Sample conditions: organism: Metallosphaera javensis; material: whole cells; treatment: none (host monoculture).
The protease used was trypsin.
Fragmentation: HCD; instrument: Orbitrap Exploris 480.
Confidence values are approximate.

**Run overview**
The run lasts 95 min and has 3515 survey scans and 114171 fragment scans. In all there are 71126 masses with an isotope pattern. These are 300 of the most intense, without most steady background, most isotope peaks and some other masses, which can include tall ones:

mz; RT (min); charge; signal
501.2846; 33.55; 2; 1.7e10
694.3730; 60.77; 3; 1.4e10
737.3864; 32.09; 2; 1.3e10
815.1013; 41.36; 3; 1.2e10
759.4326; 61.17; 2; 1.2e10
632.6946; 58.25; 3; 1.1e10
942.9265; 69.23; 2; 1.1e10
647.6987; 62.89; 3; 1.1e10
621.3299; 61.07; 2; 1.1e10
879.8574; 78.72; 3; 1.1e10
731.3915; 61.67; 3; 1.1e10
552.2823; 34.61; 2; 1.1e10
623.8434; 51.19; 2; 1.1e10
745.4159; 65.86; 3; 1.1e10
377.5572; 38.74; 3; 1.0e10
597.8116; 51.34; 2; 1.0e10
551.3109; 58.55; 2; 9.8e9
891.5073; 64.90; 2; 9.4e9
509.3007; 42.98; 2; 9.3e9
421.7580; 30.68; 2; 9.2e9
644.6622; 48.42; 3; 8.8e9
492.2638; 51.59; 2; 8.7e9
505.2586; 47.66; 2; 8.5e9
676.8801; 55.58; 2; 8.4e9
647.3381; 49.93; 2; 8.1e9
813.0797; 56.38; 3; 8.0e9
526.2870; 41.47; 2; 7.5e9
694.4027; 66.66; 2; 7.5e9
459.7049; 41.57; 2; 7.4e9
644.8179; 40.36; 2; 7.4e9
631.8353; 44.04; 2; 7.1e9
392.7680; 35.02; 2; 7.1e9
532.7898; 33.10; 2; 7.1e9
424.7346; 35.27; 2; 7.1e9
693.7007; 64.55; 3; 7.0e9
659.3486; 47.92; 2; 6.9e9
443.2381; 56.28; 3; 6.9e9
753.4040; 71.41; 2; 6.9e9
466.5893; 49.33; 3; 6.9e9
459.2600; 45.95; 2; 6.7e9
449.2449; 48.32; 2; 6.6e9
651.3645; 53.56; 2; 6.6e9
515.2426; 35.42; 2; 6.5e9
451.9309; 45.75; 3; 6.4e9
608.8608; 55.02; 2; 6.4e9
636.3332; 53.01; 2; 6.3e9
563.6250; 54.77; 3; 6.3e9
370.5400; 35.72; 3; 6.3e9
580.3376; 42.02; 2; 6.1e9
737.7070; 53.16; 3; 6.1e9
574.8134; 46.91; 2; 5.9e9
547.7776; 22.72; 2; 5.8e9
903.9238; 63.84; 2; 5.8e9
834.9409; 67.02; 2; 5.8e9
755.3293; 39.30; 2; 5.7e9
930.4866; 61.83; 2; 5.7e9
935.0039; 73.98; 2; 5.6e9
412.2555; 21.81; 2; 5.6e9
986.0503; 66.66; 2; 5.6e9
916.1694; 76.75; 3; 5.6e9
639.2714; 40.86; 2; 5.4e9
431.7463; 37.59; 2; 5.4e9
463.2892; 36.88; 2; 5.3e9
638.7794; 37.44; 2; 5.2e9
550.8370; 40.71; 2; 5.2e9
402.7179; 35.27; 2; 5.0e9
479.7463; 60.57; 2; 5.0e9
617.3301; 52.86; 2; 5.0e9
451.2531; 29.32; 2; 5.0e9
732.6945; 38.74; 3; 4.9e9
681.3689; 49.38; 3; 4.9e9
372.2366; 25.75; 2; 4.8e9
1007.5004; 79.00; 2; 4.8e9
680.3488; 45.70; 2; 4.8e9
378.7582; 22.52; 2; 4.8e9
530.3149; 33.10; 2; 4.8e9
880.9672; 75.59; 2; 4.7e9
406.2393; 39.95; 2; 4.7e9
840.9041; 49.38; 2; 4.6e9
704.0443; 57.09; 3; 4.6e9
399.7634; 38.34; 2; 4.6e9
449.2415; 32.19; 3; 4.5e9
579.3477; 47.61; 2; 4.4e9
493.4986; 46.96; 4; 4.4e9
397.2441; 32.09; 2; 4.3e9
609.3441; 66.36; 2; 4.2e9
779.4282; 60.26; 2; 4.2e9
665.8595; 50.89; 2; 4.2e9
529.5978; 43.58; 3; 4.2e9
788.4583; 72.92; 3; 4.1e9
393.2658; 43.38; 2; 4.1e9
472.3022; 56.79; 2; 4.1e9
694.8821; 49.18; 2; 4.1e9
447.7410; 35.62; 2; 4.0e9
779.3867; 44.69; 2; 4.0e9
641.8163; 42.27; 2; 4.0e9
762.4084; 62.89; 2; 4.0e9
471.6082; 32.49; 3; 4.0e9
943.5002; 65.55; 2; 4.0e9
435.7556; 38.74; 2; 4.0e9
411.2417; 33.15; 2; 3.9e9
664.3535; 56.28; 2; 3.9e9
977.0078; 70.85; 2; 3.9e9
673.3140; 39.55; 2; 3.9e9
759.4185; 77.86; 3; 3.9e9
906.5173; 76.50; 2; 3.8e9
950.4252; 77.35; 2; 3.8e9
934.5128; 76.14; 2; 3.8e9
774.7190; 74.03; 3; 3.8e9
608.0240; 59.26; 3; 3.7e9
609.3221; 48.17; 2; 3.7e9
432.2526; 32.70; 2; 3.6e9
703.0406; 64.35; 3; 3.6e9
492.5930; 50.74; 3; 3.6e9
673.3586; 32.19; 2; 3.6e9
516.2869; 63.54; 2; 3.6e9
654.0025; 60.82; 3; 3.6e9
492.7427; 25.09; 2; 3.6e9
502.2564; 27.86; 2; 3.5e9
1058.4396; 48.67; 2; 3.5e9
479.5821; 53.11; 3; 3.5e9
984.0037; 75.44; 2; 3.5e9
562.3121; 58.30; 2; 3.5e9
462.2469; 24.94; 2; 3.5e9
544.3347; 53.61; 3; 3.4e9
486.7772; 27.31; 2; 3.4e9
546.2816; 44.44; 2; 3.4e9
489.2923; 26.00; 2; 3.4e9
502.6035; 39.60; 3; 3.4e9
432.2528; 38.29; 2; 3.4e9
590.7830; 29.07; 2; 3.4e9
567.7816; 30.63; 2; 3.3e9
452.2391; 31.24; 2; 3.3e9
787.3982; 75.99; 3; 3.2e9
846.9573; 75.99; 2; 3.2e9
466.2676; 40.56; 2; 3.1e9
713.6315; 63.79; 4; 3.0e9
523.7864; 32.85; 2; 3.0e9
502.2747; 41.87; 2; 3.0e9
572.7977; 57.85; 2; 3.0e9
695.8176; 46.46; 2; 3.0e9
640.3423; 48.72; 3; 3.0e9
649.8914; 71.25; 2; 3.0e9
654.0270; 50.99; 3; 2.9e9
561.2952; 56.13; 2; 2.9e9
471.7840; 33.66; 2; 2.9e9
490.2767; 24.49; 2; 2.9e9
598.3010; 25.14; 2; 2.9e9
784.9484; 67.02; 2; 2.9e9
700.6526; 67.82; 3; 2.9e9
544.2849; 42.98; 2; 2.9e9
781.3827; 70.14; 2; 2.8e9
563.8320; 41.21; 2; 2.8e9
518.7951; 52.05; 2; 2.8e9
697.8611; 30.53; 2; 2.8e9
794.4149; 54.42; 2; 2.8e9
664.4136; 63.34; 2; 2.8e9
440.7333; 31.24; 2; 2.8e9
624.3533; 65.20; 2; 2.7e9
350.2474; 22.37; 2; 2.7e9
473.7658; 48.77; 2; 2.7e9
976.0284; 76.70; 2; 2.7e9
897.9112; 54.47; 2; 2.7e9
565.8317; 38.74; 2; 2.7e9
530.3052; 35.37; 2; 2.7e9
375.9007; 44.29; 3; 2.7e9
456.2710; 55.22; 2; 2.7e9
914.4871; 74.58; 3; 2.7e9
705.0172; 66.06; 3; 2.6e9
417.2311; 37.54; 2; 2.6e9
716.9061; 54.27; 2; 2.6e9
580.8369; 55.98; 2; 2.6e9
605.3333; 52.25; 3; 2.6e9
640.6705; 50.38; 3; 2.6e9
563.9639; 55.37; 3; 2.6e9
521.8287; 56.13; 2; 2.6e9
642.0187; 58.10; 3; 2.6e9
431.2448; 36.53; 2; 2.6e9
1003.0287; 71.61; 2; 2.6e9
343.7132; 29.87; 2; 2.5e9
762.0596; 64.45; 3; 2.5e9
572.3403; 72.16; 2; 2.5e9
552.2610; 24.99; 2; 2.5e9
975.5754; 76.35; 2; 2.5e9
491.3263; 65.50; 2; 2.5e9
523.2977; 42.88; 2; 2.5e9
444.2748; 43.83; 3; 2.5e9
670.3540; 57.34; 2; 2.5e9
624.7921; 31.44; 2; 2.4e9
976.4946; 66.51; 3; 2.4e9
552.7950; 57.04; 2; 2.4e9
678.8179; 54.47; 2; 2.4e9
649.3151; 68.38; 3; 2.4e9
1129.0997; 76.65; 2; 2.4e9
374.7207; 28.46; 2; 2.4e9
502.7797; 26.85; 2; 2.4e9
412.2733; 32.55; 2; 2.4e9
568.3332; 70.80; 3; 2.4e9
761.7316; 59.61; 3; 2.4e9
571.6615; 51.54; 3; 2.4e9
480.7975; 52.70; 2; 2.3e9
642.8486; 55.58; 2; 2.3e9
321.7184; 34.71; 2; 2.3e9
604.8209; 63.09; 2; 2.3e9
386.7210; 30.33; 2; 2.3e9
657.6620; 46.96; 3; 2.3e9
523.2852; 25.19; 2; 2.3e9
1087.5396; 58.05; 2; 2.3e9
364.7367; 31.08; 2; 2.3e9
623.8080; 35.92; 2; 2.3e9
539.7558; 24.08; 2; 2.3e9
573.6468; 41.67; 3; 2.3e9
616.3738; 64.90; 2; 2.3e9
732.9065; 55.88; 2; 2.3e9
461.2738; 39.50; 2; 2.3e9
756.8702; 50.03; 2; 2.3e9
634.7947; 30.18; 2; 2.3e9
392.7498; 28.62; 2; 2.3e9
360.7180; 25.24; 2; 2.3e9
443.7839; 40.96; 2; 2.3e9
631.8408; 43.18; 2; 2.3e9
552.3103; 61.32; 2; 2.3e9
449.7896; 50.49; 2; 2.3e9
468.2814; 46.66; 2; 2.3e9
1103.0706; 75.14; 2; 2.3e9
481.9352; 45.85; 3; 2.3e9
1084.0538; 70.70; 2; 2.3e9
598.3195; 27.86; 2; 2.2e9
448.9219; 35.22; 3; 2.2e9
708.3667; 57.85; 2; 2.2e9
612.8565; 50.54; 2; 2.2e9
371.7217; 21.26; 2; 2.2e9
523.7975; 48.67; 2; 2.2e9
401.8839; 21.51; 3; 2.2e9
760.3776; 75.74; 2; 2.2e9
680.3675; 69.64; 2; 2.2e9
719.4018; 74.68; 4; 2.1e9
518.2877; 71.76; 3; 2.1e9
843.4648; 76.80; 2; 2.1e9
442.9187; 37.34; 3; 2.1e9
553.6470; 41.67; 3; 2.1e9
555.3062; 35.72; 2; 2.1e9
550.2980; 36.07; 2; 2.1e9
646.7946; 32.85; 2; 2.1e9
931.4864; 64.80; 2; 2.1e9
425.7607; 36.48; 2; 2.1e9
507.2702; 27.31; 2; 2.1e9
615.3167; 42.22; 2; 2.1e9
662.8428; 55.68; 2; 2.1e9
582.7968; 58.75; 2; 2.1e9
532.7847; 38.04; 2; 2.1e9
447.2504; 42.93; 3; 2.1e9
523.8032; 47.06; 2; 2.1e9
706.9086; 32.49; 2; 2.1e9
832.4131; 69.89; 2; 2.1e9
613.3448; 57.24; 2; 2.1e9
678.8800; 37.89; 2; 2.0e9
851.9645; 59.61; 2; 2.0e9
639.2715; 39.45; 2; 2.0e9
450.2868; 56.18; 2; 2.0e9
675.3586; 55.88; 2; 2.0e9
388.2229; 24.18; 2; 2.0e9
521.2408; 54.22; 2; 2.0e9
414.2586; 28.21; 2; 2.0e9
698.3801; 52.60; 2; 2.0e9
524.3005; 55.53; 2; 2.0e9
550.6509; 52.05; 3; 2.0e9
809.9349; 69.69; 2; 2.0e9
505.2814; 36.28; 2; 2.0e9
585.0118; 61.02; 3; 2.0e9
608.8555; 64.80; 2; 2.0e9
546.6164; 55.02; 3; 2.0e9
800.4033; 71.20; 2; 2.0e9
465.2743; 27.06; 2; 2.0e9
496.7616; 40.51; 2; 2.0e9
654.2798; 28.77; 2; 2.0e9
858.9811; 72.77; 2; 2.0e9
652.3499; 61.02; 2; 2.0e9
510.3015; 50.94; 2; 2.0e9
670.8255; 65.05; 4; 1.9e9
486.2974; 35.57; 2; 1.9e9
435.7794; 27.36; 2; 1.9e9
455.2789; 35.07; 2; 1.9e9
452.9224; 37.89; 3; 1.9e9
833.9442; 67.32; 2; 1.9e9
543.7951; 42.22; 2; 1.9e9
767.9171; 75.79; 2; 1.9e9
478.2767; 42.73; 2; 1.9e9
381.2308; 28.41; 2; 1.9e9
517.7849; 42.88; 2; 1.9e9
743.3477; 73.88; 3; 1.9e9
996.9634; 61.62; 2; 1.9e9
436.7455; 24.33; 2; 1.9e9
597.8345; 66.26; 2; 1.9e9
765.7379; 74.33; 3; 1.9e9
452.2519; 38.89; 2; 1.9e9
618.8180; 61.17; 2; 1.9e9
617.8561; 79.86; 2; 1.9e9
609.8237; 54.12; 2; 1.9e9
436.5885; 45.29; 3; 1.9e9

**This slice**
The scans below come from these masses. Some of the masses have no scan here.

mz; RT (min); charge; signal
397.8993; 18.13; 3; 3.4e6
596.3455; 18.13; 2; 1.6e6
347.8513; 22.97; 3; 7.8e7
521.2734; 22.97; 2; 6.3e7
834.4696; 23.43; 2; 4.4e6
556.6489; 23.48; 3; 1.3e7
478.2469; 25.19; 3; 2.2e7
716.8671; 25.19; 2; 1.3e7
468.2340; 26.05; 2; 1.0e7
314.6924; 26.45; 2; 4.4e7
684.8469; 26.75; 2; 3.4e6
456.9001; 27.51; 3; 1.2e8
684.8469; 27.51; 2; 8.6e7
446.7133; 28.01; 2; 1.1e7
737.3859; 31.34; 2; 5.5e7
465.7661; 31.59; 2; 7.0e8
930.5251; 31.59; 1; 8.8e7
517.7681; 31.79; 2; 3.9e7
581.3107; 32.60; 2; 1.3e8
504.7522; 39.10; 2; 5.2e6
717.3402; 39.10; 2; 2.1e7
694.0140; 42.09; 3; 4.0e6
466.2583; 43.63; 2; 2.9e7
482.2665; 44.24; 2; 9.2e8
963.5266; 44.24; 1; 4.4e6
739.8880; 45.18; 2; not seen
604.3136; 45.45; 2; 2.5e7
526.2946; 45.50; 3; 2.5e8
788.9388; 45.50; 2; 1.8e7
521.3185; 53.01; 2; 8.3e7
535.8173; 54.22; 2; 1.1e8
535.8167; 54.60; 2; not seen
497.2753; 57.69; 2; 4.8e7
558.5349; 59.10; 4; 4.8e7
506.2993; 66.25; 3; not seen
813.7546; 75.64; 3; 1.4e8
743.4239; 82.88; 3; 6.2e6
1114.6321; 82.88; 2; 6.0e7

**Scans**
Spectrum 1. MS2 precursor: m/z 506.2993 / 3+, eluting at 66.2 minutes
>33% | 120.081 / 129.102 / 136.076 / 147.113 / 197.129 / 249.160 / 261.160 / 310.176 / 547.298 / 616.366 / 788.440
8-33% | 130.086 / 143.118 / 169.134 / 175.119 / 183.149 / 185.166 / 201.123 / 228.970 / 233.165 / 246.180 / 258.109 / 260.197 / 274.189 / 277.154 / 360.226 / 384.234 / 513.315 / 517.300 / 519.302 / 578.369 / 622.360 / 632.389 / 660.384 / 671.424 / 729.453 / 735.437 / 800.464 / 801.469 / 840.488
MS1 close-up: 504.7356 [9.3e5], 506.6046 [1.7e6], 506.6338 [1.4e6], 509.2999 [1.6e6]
Sequence: RLGGYLQLVADALK, 0.99
Identified fragments:
y1-H2O: 129.102
y1-NH3: 130.086
immonium Y: 136.076
y1: 147.113
internal ADA: 258.109
y2: 260.197
b4: 384.234
y5: 517.300
a5: 519.302
b5: 547.298
y6: 616.366
a6: 632.389
b6: 660.384
y7: 729.453
b7: 788.440
y8-NH3: 840.488

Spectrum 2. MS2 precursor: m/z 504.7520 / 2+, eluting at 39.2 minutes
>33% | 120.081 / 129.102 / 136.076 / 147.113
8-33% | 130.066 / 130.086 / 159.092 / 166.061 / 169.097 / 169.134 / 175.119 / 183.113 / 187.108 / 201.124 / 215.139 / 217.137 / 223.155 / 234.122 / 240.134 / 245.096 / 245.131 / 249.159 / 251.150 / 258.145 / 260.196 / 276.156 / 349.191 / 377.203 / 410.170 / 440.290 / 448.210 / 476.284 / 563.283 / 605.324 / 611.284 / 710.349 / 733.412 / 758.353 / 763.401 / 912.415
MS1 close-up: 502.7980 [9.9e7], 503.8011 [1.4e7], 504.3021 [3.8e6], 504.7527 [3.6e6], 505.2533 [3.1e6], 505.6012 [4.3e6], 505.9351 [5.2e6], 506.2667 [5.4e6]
Sequence: IHFFDMAK, 0.99
Identified fragments:
immonium F: 120.081
y1-H2O: 129.102
y1-NH3: 130.086
y1: 147.113
y2-NH3: 201.124
a2: 223.155
b2: 251.150
y3: 349.191
internal FFD: 410.170
y7++: 448.210
y5: 611.284
y6: 758.353

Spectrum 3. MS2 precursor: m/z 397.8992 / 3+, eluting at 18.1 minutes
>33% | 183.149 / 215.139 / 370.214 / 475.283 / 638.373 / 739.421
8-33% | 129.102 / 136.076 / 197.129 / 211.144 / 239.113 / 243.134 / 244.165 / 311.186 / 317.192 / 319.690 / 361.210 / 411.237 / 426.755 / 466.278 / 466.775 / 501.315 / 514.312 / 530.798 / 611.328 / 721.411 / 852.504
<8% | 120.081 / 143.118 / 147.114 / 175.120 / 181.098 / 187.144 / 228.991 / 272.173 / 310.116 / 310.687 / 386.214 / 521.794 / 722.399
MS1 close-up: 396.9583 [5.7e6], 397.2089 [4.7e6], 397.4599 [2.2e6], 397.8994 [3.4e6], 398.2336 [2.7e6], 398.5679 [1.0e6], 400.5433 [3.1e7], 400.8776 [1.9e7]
Sequence: LEPITHTRPK, 0.99
Identified fragments:
y1-H2O: 129.102
y1: 147.114
internal PI-CO: 183.149
internal PI: 211.144
a2: 215.139
internal TH: 239.113
b2: 243.134
y2: 244.165
y5-H2O++: 310.687
y8+++: 317.192
y5++: 319.690
y6-H2O++: 361.210
y6++: 370.214
y7++: 426.755
y8-H2O++: 466.278
y8-H2O++ 13C: 466.775
y8++: 475.283
y4: 501.315
y9-H2O++: 530.798
y5: 638.373
y6-H2O: 721.411
y6-NH3: 722.399
y6: 739.421
y7: 852.504

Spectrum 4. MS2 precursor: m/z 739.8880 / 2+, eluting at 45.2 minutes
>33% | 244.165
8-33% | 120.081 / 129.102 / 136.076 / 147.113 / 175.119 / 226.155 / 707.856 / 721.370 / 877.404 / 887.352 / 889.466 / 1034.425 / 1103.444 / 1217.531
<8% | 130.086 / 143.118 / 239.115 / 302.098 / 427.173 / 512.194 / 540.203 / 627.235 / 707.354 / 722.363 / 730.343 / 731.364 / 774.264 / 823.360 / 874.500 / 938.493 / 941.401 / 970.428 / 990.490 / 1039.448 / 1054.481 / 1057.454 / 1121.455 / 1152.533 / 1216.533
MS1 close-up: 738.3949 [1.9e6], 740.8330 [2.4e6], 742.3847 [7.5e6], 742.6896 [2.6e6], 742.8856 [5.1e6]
Sequence: RYLPMIDISQDK, 0.60
Identified fragments:
y1-H2O: 129.102
y1-NH3: 130.086
immonium Y: 136.076
y1: 147.113
precursor-NH3++: 731.364
b7: 889.466

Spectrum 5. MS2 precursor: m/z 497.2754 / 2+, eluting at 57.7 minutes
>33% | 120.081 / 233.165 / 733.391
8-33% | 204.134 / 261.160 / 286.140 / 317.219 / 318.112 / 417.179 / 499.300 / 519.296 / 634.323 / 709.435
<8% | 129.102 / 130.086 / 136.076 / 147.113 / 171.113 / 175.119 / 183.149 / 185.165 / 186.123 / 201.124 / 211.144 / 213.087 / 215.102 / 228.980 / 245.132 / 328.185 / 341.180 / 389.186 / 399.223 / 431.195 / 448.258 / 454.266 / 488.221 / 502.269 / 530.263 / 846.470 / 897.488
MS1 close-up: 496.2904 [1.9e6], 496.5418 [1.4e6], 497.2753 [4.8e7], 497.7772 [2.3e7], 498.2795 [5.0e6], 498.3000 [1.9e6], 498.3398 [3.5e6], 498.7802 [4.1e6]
Sequence: FIVDAMLGK, 0.99
Identified fragments:
immonium F: 120.081
y1-H2O: 129.102
y1-NH3: 130.086
y1: 147.113
internal LG: 171.113
y2-H2O: 186.123
y2: 204.134
internal VD: 215.102
a2: 233.165
internal ML: 245.132
b2: 261.160
internal VDA: 286.140
y3: 317.219
internal DAM: 318.112
internal IVD: 328.185
internal IVDA: 399.223
internal VDAM: 417.179
internal DAML: 431.195
y4: 448.258
y5-NH3: 502.269
y5: 519.296
y6: 634.323
y7: 733.391
y8: 846.470

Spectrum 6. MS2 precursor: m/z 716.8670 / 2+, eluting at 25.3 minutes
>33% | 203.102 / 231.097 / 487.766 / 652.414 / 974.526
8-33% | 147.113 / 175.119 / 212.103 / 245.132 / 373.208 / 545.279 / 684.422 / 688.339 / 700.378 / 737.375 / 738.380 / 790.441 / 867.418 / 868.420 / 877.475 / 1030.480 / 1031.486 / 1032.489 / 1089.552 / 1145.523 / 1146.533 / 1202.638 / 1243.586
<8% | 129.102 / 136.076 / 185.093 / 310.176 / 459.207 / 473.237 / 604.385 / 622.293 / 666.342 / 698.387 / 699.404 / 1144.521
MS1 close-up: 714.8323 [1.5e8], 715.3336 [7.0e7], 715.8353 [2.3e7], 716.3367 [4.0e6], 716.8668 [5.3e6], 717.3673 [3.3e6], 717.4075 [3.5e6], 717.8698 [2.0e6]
Sequence: TEIDPSGETLSKR, 0.99
Identified fragments:
y1: 175.119
internal PS: 185.093
a2: 203.102
b2: 231.097
b4: 459.207
y9++: 487.766
y10++: 545.279
y12++: 666.342
y7: 790.441
y8: 877.475
y9: 974.526
y10: 1089.552
y11: 1202.638

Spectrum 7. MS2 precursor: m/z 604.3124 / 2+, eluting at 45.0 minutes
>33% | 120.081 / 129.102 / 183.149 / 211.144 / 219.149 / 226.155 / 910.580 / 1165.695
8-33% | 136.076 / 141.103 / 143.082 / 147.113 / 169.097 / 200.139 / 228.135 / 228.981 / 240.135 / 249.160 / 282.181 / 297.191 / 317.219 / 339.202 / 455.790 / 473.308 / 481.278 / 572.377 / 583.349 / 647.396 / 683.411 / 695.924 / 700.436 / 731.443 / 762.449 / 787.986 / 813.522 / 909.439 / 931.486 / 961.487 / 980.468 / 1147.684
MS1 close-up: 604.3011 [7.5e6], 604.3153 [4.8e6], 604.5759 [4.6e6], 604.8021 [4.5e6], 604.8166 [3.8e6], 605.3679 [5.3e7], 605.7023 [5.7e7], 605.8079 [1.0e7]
Sequence: FVEGLIEADSK, 0.60
Identified fragments:
immonium F: 120.081
y1-H2O: 129.102
y1: 147.113
a2: 219.149
y9: 961.487

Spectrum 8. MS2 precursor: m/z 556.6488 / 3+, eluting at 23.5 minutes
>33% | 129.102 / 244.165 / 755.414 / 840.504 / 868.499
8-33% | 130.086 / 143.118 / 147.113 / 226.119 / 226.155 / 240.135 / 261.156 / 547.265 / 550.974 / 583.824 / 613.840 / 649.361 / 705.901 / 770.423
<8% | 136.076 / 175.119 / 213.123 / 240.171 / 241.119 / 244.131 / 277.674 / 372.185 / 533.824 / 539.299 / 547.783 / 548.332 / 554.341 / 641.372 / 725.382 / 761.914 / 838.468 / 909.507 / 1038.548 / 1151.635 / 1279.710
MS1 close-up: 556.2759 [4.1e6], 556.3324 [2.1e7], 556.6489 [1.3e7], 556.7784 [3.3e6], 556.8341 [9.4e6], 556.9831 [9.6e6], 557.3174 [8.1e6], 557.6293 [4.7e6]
Sequence: KELAPK(+14.02)VQEEIQNK, 0.50 / KELAPKVQE(+14.02)EIQNK, 0.20 / KELAPKVQEE(+14.02)IQNK, 0.20
The fragments leave the site open.
Identified fragments, taking the likeliest candidate:
y1-H2O: 129.102
y1-NH3: 130.086
y1: 147.113
b4-NH3++: 213.123
b2-H2O: 240.135
b2-NH3: 241.119
y2-NH3: 244.131
y2: 261.156
y3-NH3: 372.185
precursor-NH3+++: 550.974
b10++: 583.824
y10++: 613.840
y11++: 649.361
y12++: 705.901
internal PK(+14.02)VQEE: 725.382
y13-NH3++: 761.914
y13++: 770.423

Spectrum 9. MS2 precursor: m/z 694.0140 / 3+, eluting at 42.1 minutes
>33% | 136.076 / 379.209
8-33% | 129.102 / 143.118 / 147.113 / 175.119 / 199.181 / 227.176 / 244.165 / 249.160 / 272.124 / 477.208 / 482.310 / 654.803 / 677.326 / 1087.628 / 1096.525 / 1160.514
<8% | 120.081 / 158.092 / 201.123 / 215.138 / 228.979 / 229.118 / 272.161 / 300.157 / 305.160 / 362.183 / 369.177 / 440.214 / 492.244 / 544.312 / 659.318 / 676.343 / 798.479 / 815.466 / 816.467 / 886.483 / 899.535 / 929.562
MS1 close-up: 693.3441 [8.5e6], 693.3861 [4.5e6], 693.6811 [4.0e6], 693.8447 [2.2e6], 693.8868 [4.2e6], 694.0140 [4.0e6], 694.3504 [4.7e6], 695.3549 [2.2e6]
Sequence: YLDGVIASC(+57.02)DVGVM(+15.99)KPNPK selected as M+1, 0.60
Identified fragments:
y1-H2O: 129.102
immonium Y: 136.076
y1: 147.113
y2: 244.165
a2: 249.160
y8: 886.483

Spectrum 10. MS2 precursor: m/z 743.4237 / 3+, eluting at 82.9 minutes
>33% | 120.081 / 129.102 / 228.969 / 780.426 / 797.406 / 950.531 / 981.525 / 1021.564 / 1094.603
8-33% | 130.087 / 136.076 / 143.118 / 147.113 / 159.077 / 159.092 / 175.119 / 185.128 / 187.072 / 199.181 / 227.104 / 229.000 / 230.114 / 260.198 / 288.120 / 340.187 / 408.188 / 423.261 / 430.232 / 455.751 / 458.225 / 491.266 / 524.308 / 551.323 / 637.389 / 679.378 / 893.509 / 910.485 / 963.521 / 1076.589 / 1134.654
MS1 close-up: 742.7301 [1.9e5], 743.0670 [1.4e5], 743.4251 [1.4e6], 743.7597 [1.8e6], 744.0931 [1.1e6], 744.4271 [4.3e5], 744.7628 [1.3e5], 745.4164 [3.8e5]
Sequence: TGEGLPELLALLAGLTQQYLK, 0.99
Identified fragments:
y1-H2O: 129.102
y1-NH3: 130.087
immonium Y: 136.076
y1: 147.113
b2: 159.077
internal LA: 185.128
internal GE: 187.072
internal PE: 227.104
internal TQ: 230.114
y2: 260.198
b3: 288.120
internal LPE: 340.187
y3: 423.261
a5: 430.232
b5: 458.225
internal PELLA: 524.308
y4: 551.323
internal PELLAL: 637.389
y5: 679.378
y6: 780.426
b8: 797.406
y7: 893.509
b9: 910.485
y8: 950.531
b10-H2O: 963.521
b10: 981.525
y9: 1021.564
b11: 1094.603
y10: 1134.654

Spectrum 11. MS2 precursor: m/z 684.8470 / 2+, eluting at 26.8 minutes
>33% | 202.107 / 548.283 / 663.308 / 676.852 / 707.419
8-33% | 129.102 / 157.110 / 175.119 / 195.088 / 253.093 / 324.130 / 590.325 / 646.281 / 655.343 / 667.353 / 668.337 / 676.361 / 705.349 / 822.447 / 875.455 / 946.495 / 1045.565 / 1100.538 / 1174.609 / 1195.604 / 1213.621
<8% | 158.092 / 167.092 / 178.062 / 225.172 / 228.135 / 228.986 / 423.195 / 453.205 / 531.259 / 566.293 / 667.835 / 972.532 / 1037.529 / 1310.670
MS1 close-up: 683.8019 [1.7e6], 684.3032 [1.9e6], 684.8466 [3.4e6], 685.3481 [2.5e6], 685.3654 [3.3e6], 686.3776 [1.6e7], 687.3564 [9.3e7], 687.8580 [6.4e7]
Sequence: GHEVAGIDNLSTR, 0.99
Identified fragments:
y1-H2O: 157.110
y1-NH3: 158.092
a2: 167.092
y1: 175.119
b2: 195.088
internal VAG: 228.135
b3: 324.130
b4: 423.195
y5: 590.325
y6: 705.349
y8: 875.455
y9: 946.495
y10: 1045.565
y11: 1174.609
Looks chimeric with: RLYDDKFVTGR (2+, m/z 685.36): b4 548.283, b5 663.308, y6 707.419, y7 822.447, y9 1100.538, b10 1195.604, y10 1213.621

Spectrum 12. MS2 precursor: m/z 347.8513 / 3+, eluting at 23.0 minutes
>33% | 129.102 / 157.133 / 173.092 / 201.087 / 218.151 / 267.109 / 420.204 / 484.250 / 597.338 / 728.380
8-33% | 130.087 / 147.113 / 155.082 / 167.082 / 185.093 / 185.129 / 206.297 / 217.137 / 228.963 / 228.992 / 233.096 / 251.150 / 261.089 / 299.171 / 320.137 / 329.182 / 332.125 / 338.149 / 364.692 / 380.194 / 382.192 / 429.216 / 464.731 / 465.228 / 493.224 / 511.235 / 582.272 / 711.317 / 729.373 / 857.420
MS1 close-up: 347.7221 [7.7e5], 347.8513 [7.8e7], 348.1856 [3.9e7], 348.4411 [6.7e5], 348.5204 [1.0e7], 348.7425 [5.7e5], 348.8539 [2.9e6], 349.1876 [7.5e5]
Sequence: LAEMIHQ(+0.98)AK, 0.98
Identified fragments:
y1-H2O: 129.102
y1-NH3: 130.087
y1: 147.113
a2: 157.133
internal AE-CO: 173.092
b2: 185.129
internal AE: 201.087
y2: 218.151
internal EM-CO: 233.096
internal IH: 251.150
internal EM: 261.089
internal HQ(+0.98): 267.109
y5++: 299.171
y3-H2O: 329.182
internal HQ(+0.98)A: 338.149
y6++: 364.692
internal IHQ(+0.98): 380.194
internal MIH: 382.192
y7-H2O++: 420.204
y7++: 429.216
y8++: 464.731
y4: 484.250
internal EMIH: 511.235
y5: 597.338
y6: 728.380
y7: 857.420

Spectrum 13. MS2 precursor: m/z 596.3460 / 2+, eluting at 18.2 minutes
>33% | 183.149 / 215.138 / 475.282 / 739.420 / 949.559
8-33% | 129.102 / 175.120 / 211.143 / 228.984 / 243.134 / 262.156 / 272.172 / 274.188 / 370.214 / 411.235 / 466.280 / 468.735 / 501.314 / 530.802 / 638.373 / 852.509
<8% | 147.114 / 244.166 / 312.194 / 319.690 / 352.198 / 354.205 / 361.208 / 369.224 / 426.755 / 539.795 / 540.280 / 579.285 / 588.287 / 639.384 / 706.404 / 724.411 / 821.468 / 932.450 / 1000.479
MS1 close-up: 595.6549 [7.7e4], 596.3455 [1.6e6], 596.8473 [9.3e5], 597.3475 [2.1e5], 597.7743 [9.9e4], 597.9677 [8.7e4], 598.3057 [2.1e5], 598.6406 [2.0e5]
The same neutral mass as scan 3, at another charge and at about the same time. Recurring here: that scan's y4, y5, y5++, y6, y6++, y7, y7++ and y8++.
Sequence: LEPITHTRPK, 0.99
Identified fragments:
y1-H2O: 129.102
y1: 147.114
internal PI-CO: 183.149
internal PI: 211.143
a2: 215.138
b2: 243.134
y2: 244.166
a3: 312.194
y5++: 319.690
internal ITH: 352.198
y6-H2O++: 361.208
y6++: 370.214
y7++: 426.755
y8-H2O++: 466.280
y8++: 475.282
y4: 501.314
y9-H2O++: 530.802
y5: 638.373
internal PITHTR: 706.404
y6: 739.420
y7: 852.509
y8: 949.559

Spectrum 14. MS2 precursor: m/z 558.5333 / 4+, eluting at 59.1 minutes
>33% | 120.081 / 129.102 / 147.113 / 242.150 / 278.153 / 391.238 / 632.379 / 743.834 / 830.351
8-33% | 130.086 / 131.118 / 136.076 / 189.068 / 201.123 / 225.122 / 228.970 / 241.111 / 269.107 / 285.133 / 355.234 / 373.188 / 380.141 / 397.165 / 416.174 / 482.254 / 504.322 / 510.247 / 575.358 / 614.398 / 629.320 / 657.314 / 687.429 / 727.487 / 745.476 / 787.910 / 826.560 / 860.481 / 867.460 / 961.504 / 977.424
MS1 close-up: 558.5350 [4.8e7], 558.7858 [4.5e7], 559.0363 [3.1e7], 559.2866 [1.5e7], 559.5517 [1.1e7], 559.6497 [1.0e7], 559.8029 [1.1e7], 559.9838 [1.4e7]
Sequence: LQMHFPTDKDSADIGAILMK, 0.99
Identified fragments:
immonium F: 120.081
y1-H2O: 129.102
y1-NH3: 130.086
y1: 147.113
b2-NH3: 225.122
internal MH-CO: 241.111
b2: 242.150
internal MH: 269.107
y2: 278.153
internal HF: 285.133
internal IGAI: 355.234
b3: 373.188
y3: 391.238
internal QMH: 397.165
internal MHF: 416.174
a4: 482.254
y4: 504.322
b4: 510.247
y5: 575.358
a5: 629.320
y6: 632.379
b5: 657.314
b13++: 743.834
y15++: 787.910
y8: 860.481

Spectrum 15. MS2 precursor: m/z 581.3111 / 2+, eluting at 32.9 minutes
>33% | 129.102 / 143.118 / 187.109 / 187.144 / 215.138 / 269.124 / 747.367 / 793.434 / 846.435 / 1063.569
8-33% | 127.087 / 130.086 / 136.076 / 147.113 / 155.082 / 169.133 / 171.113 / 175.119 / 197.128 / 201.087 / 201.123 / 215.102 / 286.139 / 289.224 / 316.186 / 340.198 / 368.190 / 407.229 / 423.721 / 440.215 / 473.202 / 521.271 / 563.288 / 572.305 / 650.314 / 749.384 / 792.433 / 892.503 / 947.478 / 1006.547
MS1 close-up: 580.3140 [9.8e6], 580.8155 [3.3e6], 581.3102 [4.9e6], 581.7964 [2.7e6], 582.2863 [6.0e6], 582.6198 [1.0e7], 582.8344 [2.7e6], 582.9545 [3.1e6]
Sequence: TLTPVENPYK, 0.99
Identified fragments:
y1-H2O: 129.102
y1-NH3: 130.086
immonium Y: 136.076
y1: 147.113
a2: 187.144
b2-H2O: 197.128
b2: 215.138
b3: 316.186
y3: 407.229
y7++: 423.721
internal PVEN: 440.215
y4: 521.271
precursor-H2O++: 572.305
y5: 650.314
y6: 749.384
y7: 846.435
y8: 947.478

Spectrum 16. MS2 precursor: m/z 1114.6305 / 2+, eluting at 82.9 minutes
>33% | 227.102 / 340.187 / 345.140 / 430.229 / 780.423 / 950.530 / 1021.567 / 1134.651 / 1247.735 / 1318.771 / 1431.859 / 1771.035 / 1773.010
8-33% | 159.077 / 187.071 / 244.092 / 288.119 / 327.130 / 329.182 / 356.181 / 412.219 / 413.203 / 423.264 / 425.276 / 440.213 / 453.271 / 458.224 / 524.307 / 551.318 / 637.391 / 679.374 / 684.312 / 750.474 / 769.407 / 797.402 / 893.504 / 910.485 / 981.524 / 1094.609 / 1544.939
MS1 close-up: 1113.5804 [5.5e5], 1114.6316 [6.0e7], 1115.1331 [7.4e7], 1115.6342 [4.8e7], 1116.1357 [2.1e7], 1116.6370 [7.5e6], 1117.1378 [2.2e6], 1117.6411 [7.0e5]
Same neutral mass as scan 10, at another charge and at about the same time. The peaks in common include scan 10's y3, y4, y5, y6, y7, y8, y9 and y10.
Sequence: TGEGLPELLALLAGLTQQYLK, 0.99
Identified fragments:
b2: 159.077
internal GE: 187.071
internal PE: 227.102
internal GEG: 244.092
b3: 288.119
b4-H2O: 327.130
internal LPE: 340.187
b4: 345.140
y3: 423.264
a5: 430.229
b5-H2O: 440.213
internal LPEL: 453.271
b5: 458.224
internal PELLA: 524.307
y4: 551.318
internal PELLAL: 637.391
y5: 679.374
a8: 769.407
y6: 780.423
b8: 797.402
y7: 893.504
b9: 910.485
y8: 950.530
b10: 981.524
y9: 1021.567
b11: 1094.609
y10: 1134.651
y11: 1247.735
y12: 1318.771
y13: 1431.859
y14: 1544.939
y16: 1771.035

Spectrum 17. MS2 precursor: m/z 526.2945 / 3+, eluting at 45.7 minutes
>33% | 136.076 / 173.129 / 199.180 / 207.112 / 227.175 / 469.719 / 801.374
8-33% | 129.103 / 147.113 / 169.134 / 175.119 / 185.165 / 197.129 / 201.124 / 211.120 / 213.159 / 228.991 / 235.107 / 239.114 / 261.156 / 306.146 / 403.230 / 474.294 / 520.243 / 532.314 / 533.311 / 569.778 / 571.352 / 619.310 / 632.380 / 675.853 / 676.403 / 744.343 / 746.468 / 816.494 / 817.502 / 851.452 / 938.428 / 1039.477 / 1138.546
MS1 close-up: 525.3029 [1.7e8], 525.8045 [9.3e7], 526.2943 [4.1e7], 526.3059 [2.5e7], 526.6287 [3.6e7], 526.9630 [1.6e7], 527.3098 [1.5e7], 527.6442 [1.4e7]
Sequence: ILIVVTHGPEDLDR, 0.99
Identified fragments:
internal VT-CO: 173.129
y1: 175.119
internal IV-CO: 185.165
a2: 199.180
internal VT: 201.124
internal TH-CO: 211.120
internal IV: 213.159
b2: 227.175
internal TH: 239.114
y3: 403.230
y8++: 469.719
y9++: 520.243
y10++: 569.778
y11++: 619.310
y12++: 675.853
y6: 744.343
y7: 801.374
y8: 938.428
y9: 1039.477
y10: 1138.546

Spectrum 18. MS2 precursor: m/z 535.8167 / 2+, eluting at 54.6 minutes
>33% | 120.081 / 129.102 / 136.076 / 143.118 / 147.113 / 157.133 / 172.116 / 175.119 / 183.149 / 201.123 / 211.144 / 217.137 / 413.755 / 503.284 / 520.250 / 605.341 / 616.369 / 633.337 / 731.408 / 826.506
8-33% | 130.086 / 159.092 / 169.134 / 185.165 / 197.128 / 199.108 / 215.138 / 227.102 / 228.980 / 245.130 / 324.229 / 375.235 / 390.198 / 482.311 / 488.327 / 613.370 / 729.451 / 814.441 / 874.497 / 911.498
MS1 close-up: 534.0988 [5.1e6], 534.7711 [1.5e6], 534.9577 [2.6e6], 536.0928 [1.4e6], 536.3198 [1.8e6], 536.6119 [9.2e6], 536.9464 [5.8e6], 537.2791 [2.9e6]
Sequence: MIPIILGGEK, 0.99
Identified fragments:
y1-H2O: 129.102
y1-NH3: 130.086
y1: 147.113
a2: 217.137
b2: 245.130
internal IPI: 324.229
y4: 390.198
y8++: 413.755
y5: 503.284
y6: 616.369
y7: 729.451
y8: 826.506

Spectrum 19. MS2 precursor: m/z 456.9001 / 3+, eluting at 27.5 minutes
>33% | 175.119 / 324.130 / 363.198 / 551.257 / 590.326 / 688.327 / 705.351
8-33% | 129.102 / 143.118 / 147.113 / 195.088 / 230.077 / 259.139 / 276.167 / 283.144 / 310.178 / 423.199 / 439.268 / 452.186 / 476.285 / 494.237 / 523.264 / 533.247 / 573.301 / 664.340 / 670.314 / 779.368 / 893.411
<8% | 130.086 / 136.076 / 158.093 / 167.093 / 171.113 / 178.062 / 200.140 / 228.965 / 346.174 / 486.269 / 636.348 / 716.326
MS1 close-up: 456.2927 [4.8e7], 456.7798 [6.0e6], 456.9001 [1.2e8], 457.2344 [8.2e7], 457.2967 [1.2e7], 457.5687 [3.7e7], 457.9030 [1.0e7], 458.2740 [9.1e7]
Same neutral mass as scan 11, at another charge. Shared peaks include scan 11's b2, b3, b4, y1, y5 and y6.
Sequence: GHEVAGIDNLSTR, 0.99
Identified fragments:
internal VA-CO: 143.118
y1-NH3: 158.093
a2: 167.093
internal VA: 171.113
y1: 175.119
b2: 195.088
internal DN: 230.077
y2-NH3: 259.139
y2: 276.167
b3: 324.130
y3-NH3: 346.174
y3: 363.198
b4: 423.199
y4: 476.285
b5: 494.237
a6: 523.264
b6-H2O: 533.247
b6: 551.257
y5-NH3: 573.301
y5: 590.326
a7: 636.348
b7: 664.340
y6-NH3: 688.327
y6: 705.351
b8: 779.368
b9: 893.411

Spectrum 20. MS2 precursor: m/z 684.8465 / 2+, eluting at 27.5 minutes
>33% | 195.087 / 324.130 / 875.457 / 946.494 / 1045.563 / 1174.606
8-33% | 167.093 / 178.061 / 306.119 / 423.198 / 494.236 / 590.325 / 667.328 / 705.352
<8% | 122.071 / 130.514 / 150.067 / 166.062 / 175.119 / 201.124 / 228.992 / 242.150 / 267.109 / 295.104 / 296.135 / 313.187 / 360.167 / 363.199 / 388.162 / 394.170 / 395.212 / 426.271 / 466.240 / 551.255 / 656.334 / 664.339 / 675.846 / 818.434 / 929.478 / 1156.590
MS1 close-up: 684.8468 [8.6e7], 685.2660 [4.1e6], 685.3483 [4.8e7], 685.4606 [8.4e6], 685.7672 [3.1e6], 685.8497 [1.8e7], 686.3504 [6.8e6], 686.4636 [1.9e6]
Same neutral mass as scan 19, in a different charge state and at about the same time. The peaks in common include scan 19's b4, b5, b6, b7, y1, y3, y5 and y6.
Sequence: GHEVAGIDNLSTR, 0.99
Identified fragments:
a2: 167.093
y1: 175.119
b2: 195.087
internal LS: 201.124
internal AGI: 242.150
internal HE: 267.109
a3: 296.135
b3-H2O: 306.119
b3: 324.130
y3: 363.199
b4: 423.198
a5: 466.240
b5: 494.236
b6: 551.255
y5: 590.325
y12++: 656.334
b7: 664.339
precursor-H2O++: 675.846
y6: 705.352
y7: 818.434
y8: 875.457
y9: 946.494
y10: 1045.563
y11-H2O: 1156.590
y11: 1174.606

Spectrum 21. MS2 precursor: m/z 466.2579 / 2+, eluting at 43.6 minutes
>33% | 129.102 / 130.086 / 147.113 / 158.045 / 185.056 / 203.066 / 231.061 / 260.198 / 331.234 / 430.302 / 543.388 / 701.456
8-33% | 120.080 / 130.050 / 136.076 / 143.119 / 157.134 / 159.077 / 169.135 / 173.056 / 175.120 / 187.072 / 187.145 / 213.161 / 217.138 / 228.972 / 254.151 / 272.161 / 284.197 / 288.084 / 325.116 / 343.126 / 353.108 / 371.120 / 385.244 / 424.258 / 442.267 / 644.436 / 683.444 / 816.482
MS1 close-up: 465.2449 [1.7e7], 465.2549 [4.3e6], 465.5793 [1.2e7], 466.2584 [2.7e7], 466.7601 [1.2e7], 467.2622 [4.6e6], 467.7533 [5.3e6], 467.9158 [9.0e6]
Sequence: N(+0.98)DGTLVAIK, 0.99
Identified fragments:
y1-H2O: 129.102
y1-NH3: 130.086
y1: 147.113
internal GT: 159.077
internal DG: 173.056
a2: 203.066
internal LV: 213.161
b2: 231.061
internal GTL-H2O: 254.151
y2: 260.198
internal GTL: 272.161
internal LVA: 284.197
b3: 288.084
y3: 331.234
b4-H2O: 371.120
internal TLVA: 385.244
y4: 430.302
y5: 543.388
y6: 644.436
y7-H2O: 683.444
y7: 701.456
y8: 816.482

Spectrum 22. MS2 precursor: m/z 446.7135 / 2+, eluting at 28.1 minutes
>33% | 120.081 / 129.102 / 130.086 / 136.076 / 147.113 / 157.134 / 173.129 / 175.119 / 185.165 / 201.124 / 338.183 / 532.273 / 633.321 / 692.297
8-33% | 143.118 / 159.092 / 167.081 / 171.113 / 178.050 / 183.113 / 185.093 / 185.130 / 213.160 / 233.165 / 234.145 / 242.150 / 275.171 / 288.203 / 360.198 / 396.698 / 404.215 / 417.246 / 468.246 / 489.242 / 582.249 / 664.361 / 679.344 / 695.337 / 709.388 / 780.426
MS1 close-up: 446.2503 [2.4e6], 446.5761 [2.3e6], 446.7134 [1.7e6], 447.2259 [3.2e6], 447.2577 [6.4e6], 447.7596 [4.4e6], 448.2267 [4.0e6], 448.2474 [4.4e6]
Sequence: SIC(+57.02)DEIR, 0.95
Identified fragments:
a2: 173.129
y1: 175.119
b2-H2O: 183.113
b2: 201.124
y2: 288.203
y3: 417.246
y4: 532.273
y5: 692.297

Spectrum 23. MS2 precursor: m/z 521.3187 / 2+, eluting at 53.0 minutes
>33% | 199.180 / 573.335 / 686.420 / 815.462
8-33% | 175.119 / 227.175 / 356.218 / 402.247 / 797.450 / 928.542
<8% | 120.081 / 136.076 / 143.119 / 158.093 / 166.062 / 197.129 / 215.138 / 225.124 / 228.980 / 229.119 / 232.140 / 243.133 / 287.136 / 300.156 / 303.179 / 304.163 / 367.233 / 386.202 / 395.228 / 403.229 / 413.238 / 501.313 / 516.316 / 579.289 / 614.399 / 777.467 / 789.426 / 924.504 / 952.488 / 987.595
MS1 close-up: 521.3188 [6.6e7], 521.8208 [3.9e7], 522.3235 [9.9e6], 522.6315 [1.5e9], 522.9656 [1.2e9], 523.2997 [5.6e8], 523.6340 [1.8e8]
Sequence: LIELGLVER, 0.99
Identified fragments:
y1-NH3: 158.093
y1: 175.119
a2: 199.180
internal IE-CO: 215.138
internal IE-H2O: 225.124
b2: 227.175
internal VE: 229.119
internal IE: 243.133
y2-NH3: 287.136
internal ELG: 300.156
y2: 304.163
b3: 356.218
y3-NH3: 386.202
y3: 403.229
internal IELG: 413.238
y4: 516.316
y5: 573.335
y6: 686.420
y7-H2O: 797.450
y7: 815.462
y8: 928.542

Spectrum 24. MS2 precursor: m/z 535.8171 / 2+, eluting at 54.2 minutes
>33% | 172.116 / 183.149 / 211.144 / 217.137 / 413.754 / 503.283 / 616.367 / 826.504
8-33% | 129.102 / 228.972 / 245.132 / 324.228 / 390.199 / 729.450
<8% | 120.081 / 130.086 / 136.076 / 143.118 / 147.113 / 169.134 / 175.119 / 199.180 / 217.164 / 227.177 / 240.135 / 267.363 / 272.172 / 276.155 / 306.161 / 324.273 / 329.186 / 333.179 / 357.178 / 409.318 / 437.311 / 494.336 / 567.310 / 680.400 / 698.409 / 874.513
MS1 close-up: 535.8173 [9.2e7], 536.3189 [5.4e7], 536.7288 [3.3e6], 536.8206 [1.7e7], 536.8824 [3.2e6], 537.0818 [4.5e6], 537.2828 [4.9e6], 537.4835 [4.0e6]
Same precursor as scan 18 and at about the same time. The peaks in common include scan 18's b2, y1, y4, y5, y6, y7, y8 and y8++.
Sequence: MIPIILGGEK, 0.99
Identified fragments:
y1-H2O: 129.102
y1-NH3: 130.086
y1: 147.113
internal IP-CO: 183.149
internal II-CO: 199.180
internal IP: 211.144
a2: 217.137
internal II: 227.177
b2: 245.132
y2: 276.155
internal IPI: 324.228
y3: 333.179
internal LGGE: 357.178
y4: 390.199
y8++: 413.754
internal IPII: 437.311
internal PIILG: 494.336
y5: 503.283
y6: 616.367
y7: 729.450
y8: 826.504

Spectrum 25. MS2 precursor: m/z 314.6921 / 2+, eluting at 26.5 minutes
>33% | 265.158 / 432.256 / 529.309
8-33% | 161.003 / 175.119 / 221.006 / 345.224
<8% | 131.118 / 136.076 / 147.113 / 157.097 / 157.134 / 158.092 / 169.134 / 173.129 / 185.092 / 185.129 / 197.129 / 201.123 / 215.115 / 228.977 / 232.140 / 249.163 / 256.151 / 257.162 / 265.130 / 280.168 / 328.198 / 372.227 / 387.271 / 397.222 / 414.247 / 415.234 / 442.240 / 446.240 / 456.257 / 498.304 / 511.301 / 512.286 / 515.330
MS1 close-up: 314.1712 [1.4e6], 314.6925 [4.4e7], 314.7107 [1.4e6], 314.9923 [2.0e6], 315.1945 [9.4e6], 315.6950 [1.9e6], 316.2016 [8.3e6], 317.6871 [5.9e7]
Sequence: unknown

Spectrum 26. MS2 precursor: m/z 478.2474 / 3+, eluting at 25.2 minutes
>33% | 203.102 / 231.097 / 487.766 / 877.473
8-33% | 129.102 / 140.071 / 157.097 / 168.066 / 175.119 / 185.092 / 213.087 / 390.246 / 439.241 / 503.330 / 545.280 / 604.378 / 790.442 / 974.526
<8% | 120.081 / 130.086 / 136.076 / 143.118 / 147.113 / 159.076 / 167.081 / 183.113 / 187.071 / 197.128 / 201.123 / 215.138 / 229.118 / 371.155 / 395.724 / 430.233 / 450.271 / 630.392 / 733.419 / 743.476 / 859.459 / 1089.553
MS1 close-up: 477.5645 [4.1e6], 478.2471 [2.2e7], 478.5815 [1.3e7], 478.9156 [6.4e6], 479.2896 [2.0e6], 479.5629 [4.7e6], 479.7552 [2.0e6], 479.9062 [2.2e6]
Same neutral mass as scan 6, at another charge and at about the same time. The peaks in common include scan 6's b2, y1, y7, y8, y9, y9++, y10 and y10++.
Sequence: TEIDPSGETLSKR, 0.99
Identified fragments:
internal PS-CO: 157.097
internal GE-CO: 159.076
internal PS-H2O: 167.081
y1: 175.119
internal LS-H2O: 183.113
internal PS: 185.092
internal GE: 187.071
internal TL-H2O: 197.128
internal LS: 201.123
a2: 203.102
b2-H2O: 213.087
internal TL: 215.138
internal ID: 229.118
b2: 231.097
internal PSGE: 371.155
y3: 390.246
y7++: 395.724
y8-H2O++: 430.233
y8++: 439.241
y9++: 487.766
y4: 503.330
y10++: 545.280
y5: 604.378
y6: 733.419
y7: 790.442
y8-H2O: 859.459
y8: 877.473
y9: 974.526
y10: 1089.553

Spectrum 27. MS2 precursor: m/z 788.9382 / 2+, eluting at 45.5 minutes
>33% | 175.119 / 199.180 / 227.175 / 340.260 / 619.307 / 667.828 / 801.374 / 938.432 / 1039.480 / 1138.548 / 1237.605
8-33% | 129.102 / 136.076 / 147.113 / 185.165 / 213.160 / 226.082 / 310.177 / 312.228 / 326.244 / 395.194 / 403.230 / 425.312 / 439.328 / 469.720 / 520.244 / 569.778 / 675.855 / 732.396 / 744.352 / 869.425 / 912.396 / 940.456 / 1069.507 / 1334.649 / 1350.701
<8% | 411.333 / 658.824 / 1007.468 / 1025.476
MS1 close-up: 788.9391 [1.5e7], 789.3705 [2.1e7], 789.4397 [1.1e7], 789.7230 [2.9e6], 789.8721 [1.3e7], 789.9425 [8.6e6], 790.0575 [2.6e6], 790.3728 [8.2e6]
The same neutral mass as scan 17, at another charge and at about the same time. Shared peaks include scan 17's y8, y8++, y9, y9++, y10, y10++, y11++ and y12++.
Sequence: ILIVVTHGPEDLDR, 0.99
Identified fragments:
y1: 175.119
internal IV-CO: 185.165
a2: 199.180
internal IV: 213.160
b2: 227.175
internal IVV: 312.228
internal LIV: 326.244
b3: 340.260
y3: 403.230
a4: 411.333
internal LIVV: 425.312
b4: 439.328
y8++: 469.720
y9++: 520.244
y10++: 569.778
y11++: 619.307
y12++: 675.855
y13++: 732.396
y6: 744.352
y7: 801.374
y8: 938.432
y9: 1039.480
y10: 1138.548
y12: 1350.701

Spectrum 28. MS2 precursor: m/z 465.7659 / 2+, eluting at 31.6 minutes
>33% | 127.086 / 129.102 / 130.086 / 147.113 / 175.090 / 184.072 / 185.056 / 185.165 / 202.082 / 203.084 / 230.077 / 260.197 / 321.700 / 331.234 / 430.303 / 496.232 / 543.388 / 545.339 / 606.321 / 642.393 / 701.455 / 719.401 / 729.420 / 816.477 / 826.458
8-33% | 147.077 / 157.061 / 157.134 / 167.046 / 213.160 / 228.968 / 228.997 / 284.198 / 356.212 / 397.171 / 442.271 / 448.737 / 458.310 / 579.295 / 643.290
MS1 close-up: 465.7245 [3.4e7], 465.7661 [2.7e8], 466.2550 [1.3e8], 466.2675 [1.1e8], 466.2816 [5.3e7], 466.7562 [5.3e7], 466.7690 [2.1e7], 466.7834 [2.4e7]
Relative to scan 21, the neutral mass is about 0.98 Da lighter. The peaks in common include scan 21's y1, y2, y3, y4, y5, y7 and y8. Moved by the same mass: scan 21's b2 to 230.077.
Sequence: NDGTLVAIK, 0.99
Identified fragments:
y1-H2O: 129.102
y1-NH3: 130.086
y1: 147.113
a2: 202.082
b2: 230.077
y2: 260.197
internal LVA: 284.198
y3: 331.234
y4: 430.303
y5: 543.388
y7: 701.455
y8: 816.477

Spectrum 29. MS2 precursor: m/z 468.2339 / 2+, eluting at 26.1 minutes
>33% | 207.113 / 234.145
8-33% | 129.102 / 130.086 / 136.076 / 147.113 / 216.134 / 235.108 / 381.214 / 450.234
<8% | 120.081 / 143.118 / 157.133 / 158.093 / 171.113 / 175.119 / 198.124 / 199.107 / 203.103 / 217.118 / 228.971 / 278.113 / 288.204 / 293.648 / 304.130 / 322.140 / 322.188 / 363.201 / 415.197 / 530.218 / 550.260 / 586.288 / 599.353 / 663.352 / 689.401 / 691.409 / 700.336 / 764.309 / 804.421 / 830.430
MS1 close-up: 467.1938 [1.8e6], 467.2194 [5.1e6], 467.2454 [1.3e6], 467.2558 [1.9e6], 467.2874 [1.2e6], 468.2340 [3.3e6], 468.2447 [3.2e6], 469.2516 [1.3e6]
Sequence: NGTLM(+15.99)DLR, 0.75
Identified fragments:
y1-NH3: 158.093
y1: 175.119
y2: 288.204
y4: 550.260
y5-CH4SO: 599.353
y5: 663.352

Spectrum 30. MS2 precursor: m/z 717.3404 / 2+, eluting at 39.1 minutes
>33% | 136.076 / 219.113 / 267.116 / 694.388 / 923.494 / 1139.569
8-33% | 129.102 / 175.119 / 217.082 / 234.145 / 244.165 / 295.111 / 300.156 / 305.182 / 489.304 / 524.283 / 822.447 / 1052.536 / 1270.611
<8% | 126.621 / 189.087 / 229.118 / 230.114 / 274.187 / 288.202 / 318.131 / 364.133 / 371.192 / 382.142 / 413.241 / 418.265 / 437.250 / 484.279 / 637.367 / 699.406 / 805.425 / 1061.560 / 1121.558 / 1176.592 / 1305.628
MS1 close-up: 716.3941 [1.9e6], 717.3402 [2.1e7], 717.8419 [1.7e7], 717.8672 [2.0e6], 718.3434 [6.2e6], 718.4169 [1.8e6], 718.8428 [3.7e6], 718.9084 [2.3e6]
Sequence: YMSETQGLSYVR, 0.99
Identified fragments:
immonium Y: 136.076
y1: 175.119
internal SE-CO: 189.087
internal SE: 217.082
internal TQ: 230.114
a2: 267.116
y2: 274.187
b2: 295.111
internal SET: 318.131
b3-H2O: 364.133
b3: 382.142
y3: 437.250
y4: 524.283
y5: 637.367
y6: 694.388
y7-NH3: 805.425
y7: 822.447
y8: 923.494
y9: 1052.536
y10-H2O: 1121.558
y10: 1139.569
y11: 1270.611

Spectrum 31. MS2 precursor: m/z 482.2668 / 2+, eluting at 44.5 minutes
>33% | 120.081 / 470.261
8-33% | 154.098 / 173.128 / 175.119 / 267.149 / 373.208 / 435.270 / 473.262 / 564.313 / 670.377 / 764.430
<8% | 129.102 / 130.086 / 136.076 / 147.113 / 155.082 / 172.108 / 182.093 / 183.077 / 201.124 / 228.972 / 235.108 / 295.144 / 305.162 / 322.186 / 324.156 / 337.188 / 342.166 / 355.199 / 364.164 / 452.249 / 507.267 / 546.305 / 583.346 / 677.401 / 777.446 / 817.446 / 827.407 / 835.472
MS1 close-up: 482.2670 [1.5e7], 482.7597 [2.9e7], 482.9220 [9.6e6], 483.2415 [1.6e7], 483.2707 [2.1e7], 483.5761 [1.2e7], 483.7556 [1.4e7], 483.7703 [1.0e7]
Sequence: QASLELFR, 0.99
Identified fragments:
immonium F: 120.081
a2: 172.108
internal SL-CO: 173.128
y1: 175.119
b2-H2O: 182.093
b2-NH3: 183.077
internal SL: 201.124
y2-NH3: 305.162
y2: 322.186
y3: 435.270
precursor-H2O++: 473.262
y4-H2O: 546.305
y4: 564.313
y5: 677.401
y6: 764.430
y7-H2O: 817.446
y7: 835.472
Looks chimeric with: FFSLPPEK (2+, m/z 482.76): y1 147.113, b2 295.144, y3 373.208, y4 470.261, y5 583.346, y6 670.377

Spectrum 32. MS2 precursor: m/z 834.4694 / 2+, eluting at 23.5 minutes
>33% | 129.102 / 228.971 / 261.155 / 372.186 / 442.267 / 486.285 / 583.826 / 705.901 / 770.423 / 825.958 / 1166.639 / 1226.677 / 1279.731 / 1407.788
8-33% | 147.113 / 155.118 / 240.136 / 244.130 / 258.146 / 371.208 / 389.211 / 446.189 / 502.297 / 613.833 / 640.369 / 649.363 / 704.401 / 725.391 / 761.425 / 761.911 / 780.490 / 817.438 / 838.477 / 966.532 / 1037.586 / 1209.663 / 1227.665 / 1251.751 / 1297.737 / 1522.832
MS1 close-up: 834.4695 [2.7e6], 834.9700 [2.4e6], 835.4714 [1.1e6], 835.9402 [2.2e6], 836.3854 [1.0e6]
Sequence: KELAPK(+14.02)VQEEIQNK, 0.85
Identified fragments:
y1-H2O: 129.102
y1: 147.113
b2-H2O: 240.136
y2-NH3: 244.130
b2: 258.146
y2: 261.155
y3-NH3: 372.186
y3: 389.211
b4: 442.267
y4: 502.297
b10++: 583.826
y10++: 613.833
b11++: 640.369
y11++: 649.363
b12++: 704.401
y12++: 705.901
b13++: 761.425
y13-NH3++: 761.911
y13++: 770.423
b7: 780.490
precursor-NH3++: 825.958
b9: 1037.586
b10: 1166.639
y10-NH3: 1209.663
y10: 1226.677
b11: 1279.731
y11: 1297.737
b12: 1407.788
y13-NH3: 1522.832

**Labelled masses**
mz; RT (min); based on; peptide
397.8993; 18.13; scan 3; LEPITHTRPK
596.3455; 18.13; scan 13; LEPITHTRPK
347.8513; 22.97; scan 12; LAEMIHQ(+0.98)AK
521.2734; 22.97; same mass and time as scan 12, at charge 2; LAEMIHQ(+0.98)AK
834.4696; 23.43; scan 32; KELAPK(+14.02)VQEEIQNK
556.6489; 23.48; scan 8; KELAPK(+14.02)VQEEIQNK (site uncertain)
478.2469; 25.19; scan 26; TEIDPSGETLSKR
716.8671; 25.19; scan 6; TEIDPSGETLSKR
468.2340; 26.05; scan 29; NGTLM(+15.99)DLR (uncertain)
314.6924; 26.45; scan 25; not assigned
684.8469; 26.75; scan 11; GHEVAGIDNLSTR
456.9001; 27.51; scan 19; GHEVAGIDNLSTR
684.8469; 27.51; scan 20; GHEVAGIDNLSTR
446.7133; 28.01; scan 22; SIC(+57.02)DEIR
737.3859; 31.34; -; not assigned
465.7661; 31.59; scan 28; NDGTLVAIK
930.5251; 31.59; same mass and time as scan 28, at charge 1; NDGTLVAIK
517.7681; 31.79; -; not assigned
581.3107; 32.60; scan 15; TLTPVENPYK
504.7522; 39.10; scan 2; IHFFDMAK
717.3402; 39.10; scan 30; YMSETQGLSYVR
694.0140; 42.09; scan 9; YLDGVIASC(+57.02)DVGVM(+15.99)KPNPK selected as M+1 (uncertain)
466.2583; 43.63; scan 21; N(+0.98)DGTLVAIK
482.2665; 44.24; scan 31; QASLELFR
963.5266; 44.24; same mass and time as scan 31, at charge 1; QASLELFR
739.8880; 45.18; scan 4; RYLPMIDISQDK (uncertain)
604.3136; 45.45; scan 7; FVEGLIEADSK (uncertain)
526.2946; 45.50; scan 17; ILIVVTHGPEDLDR
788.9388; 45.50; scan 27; ILIVVTHGPEDLDR
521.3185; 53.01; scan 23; LIELGLVER
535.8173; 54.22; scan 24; MIPIILGGEK
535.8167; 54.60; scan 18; MIPIILGGEK
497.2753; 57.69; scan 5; FIVDAMLGK
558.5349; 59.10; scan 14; LQMHFPTDKDSADIGAILMK
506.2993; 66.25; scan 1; RLGGYLQLVADALK
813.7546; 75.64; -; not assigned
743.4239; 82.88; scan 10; TGEGLPELLALLAGLTQQYLK
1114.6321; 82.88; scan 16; TGEGLPELLALLAGLTQQYLK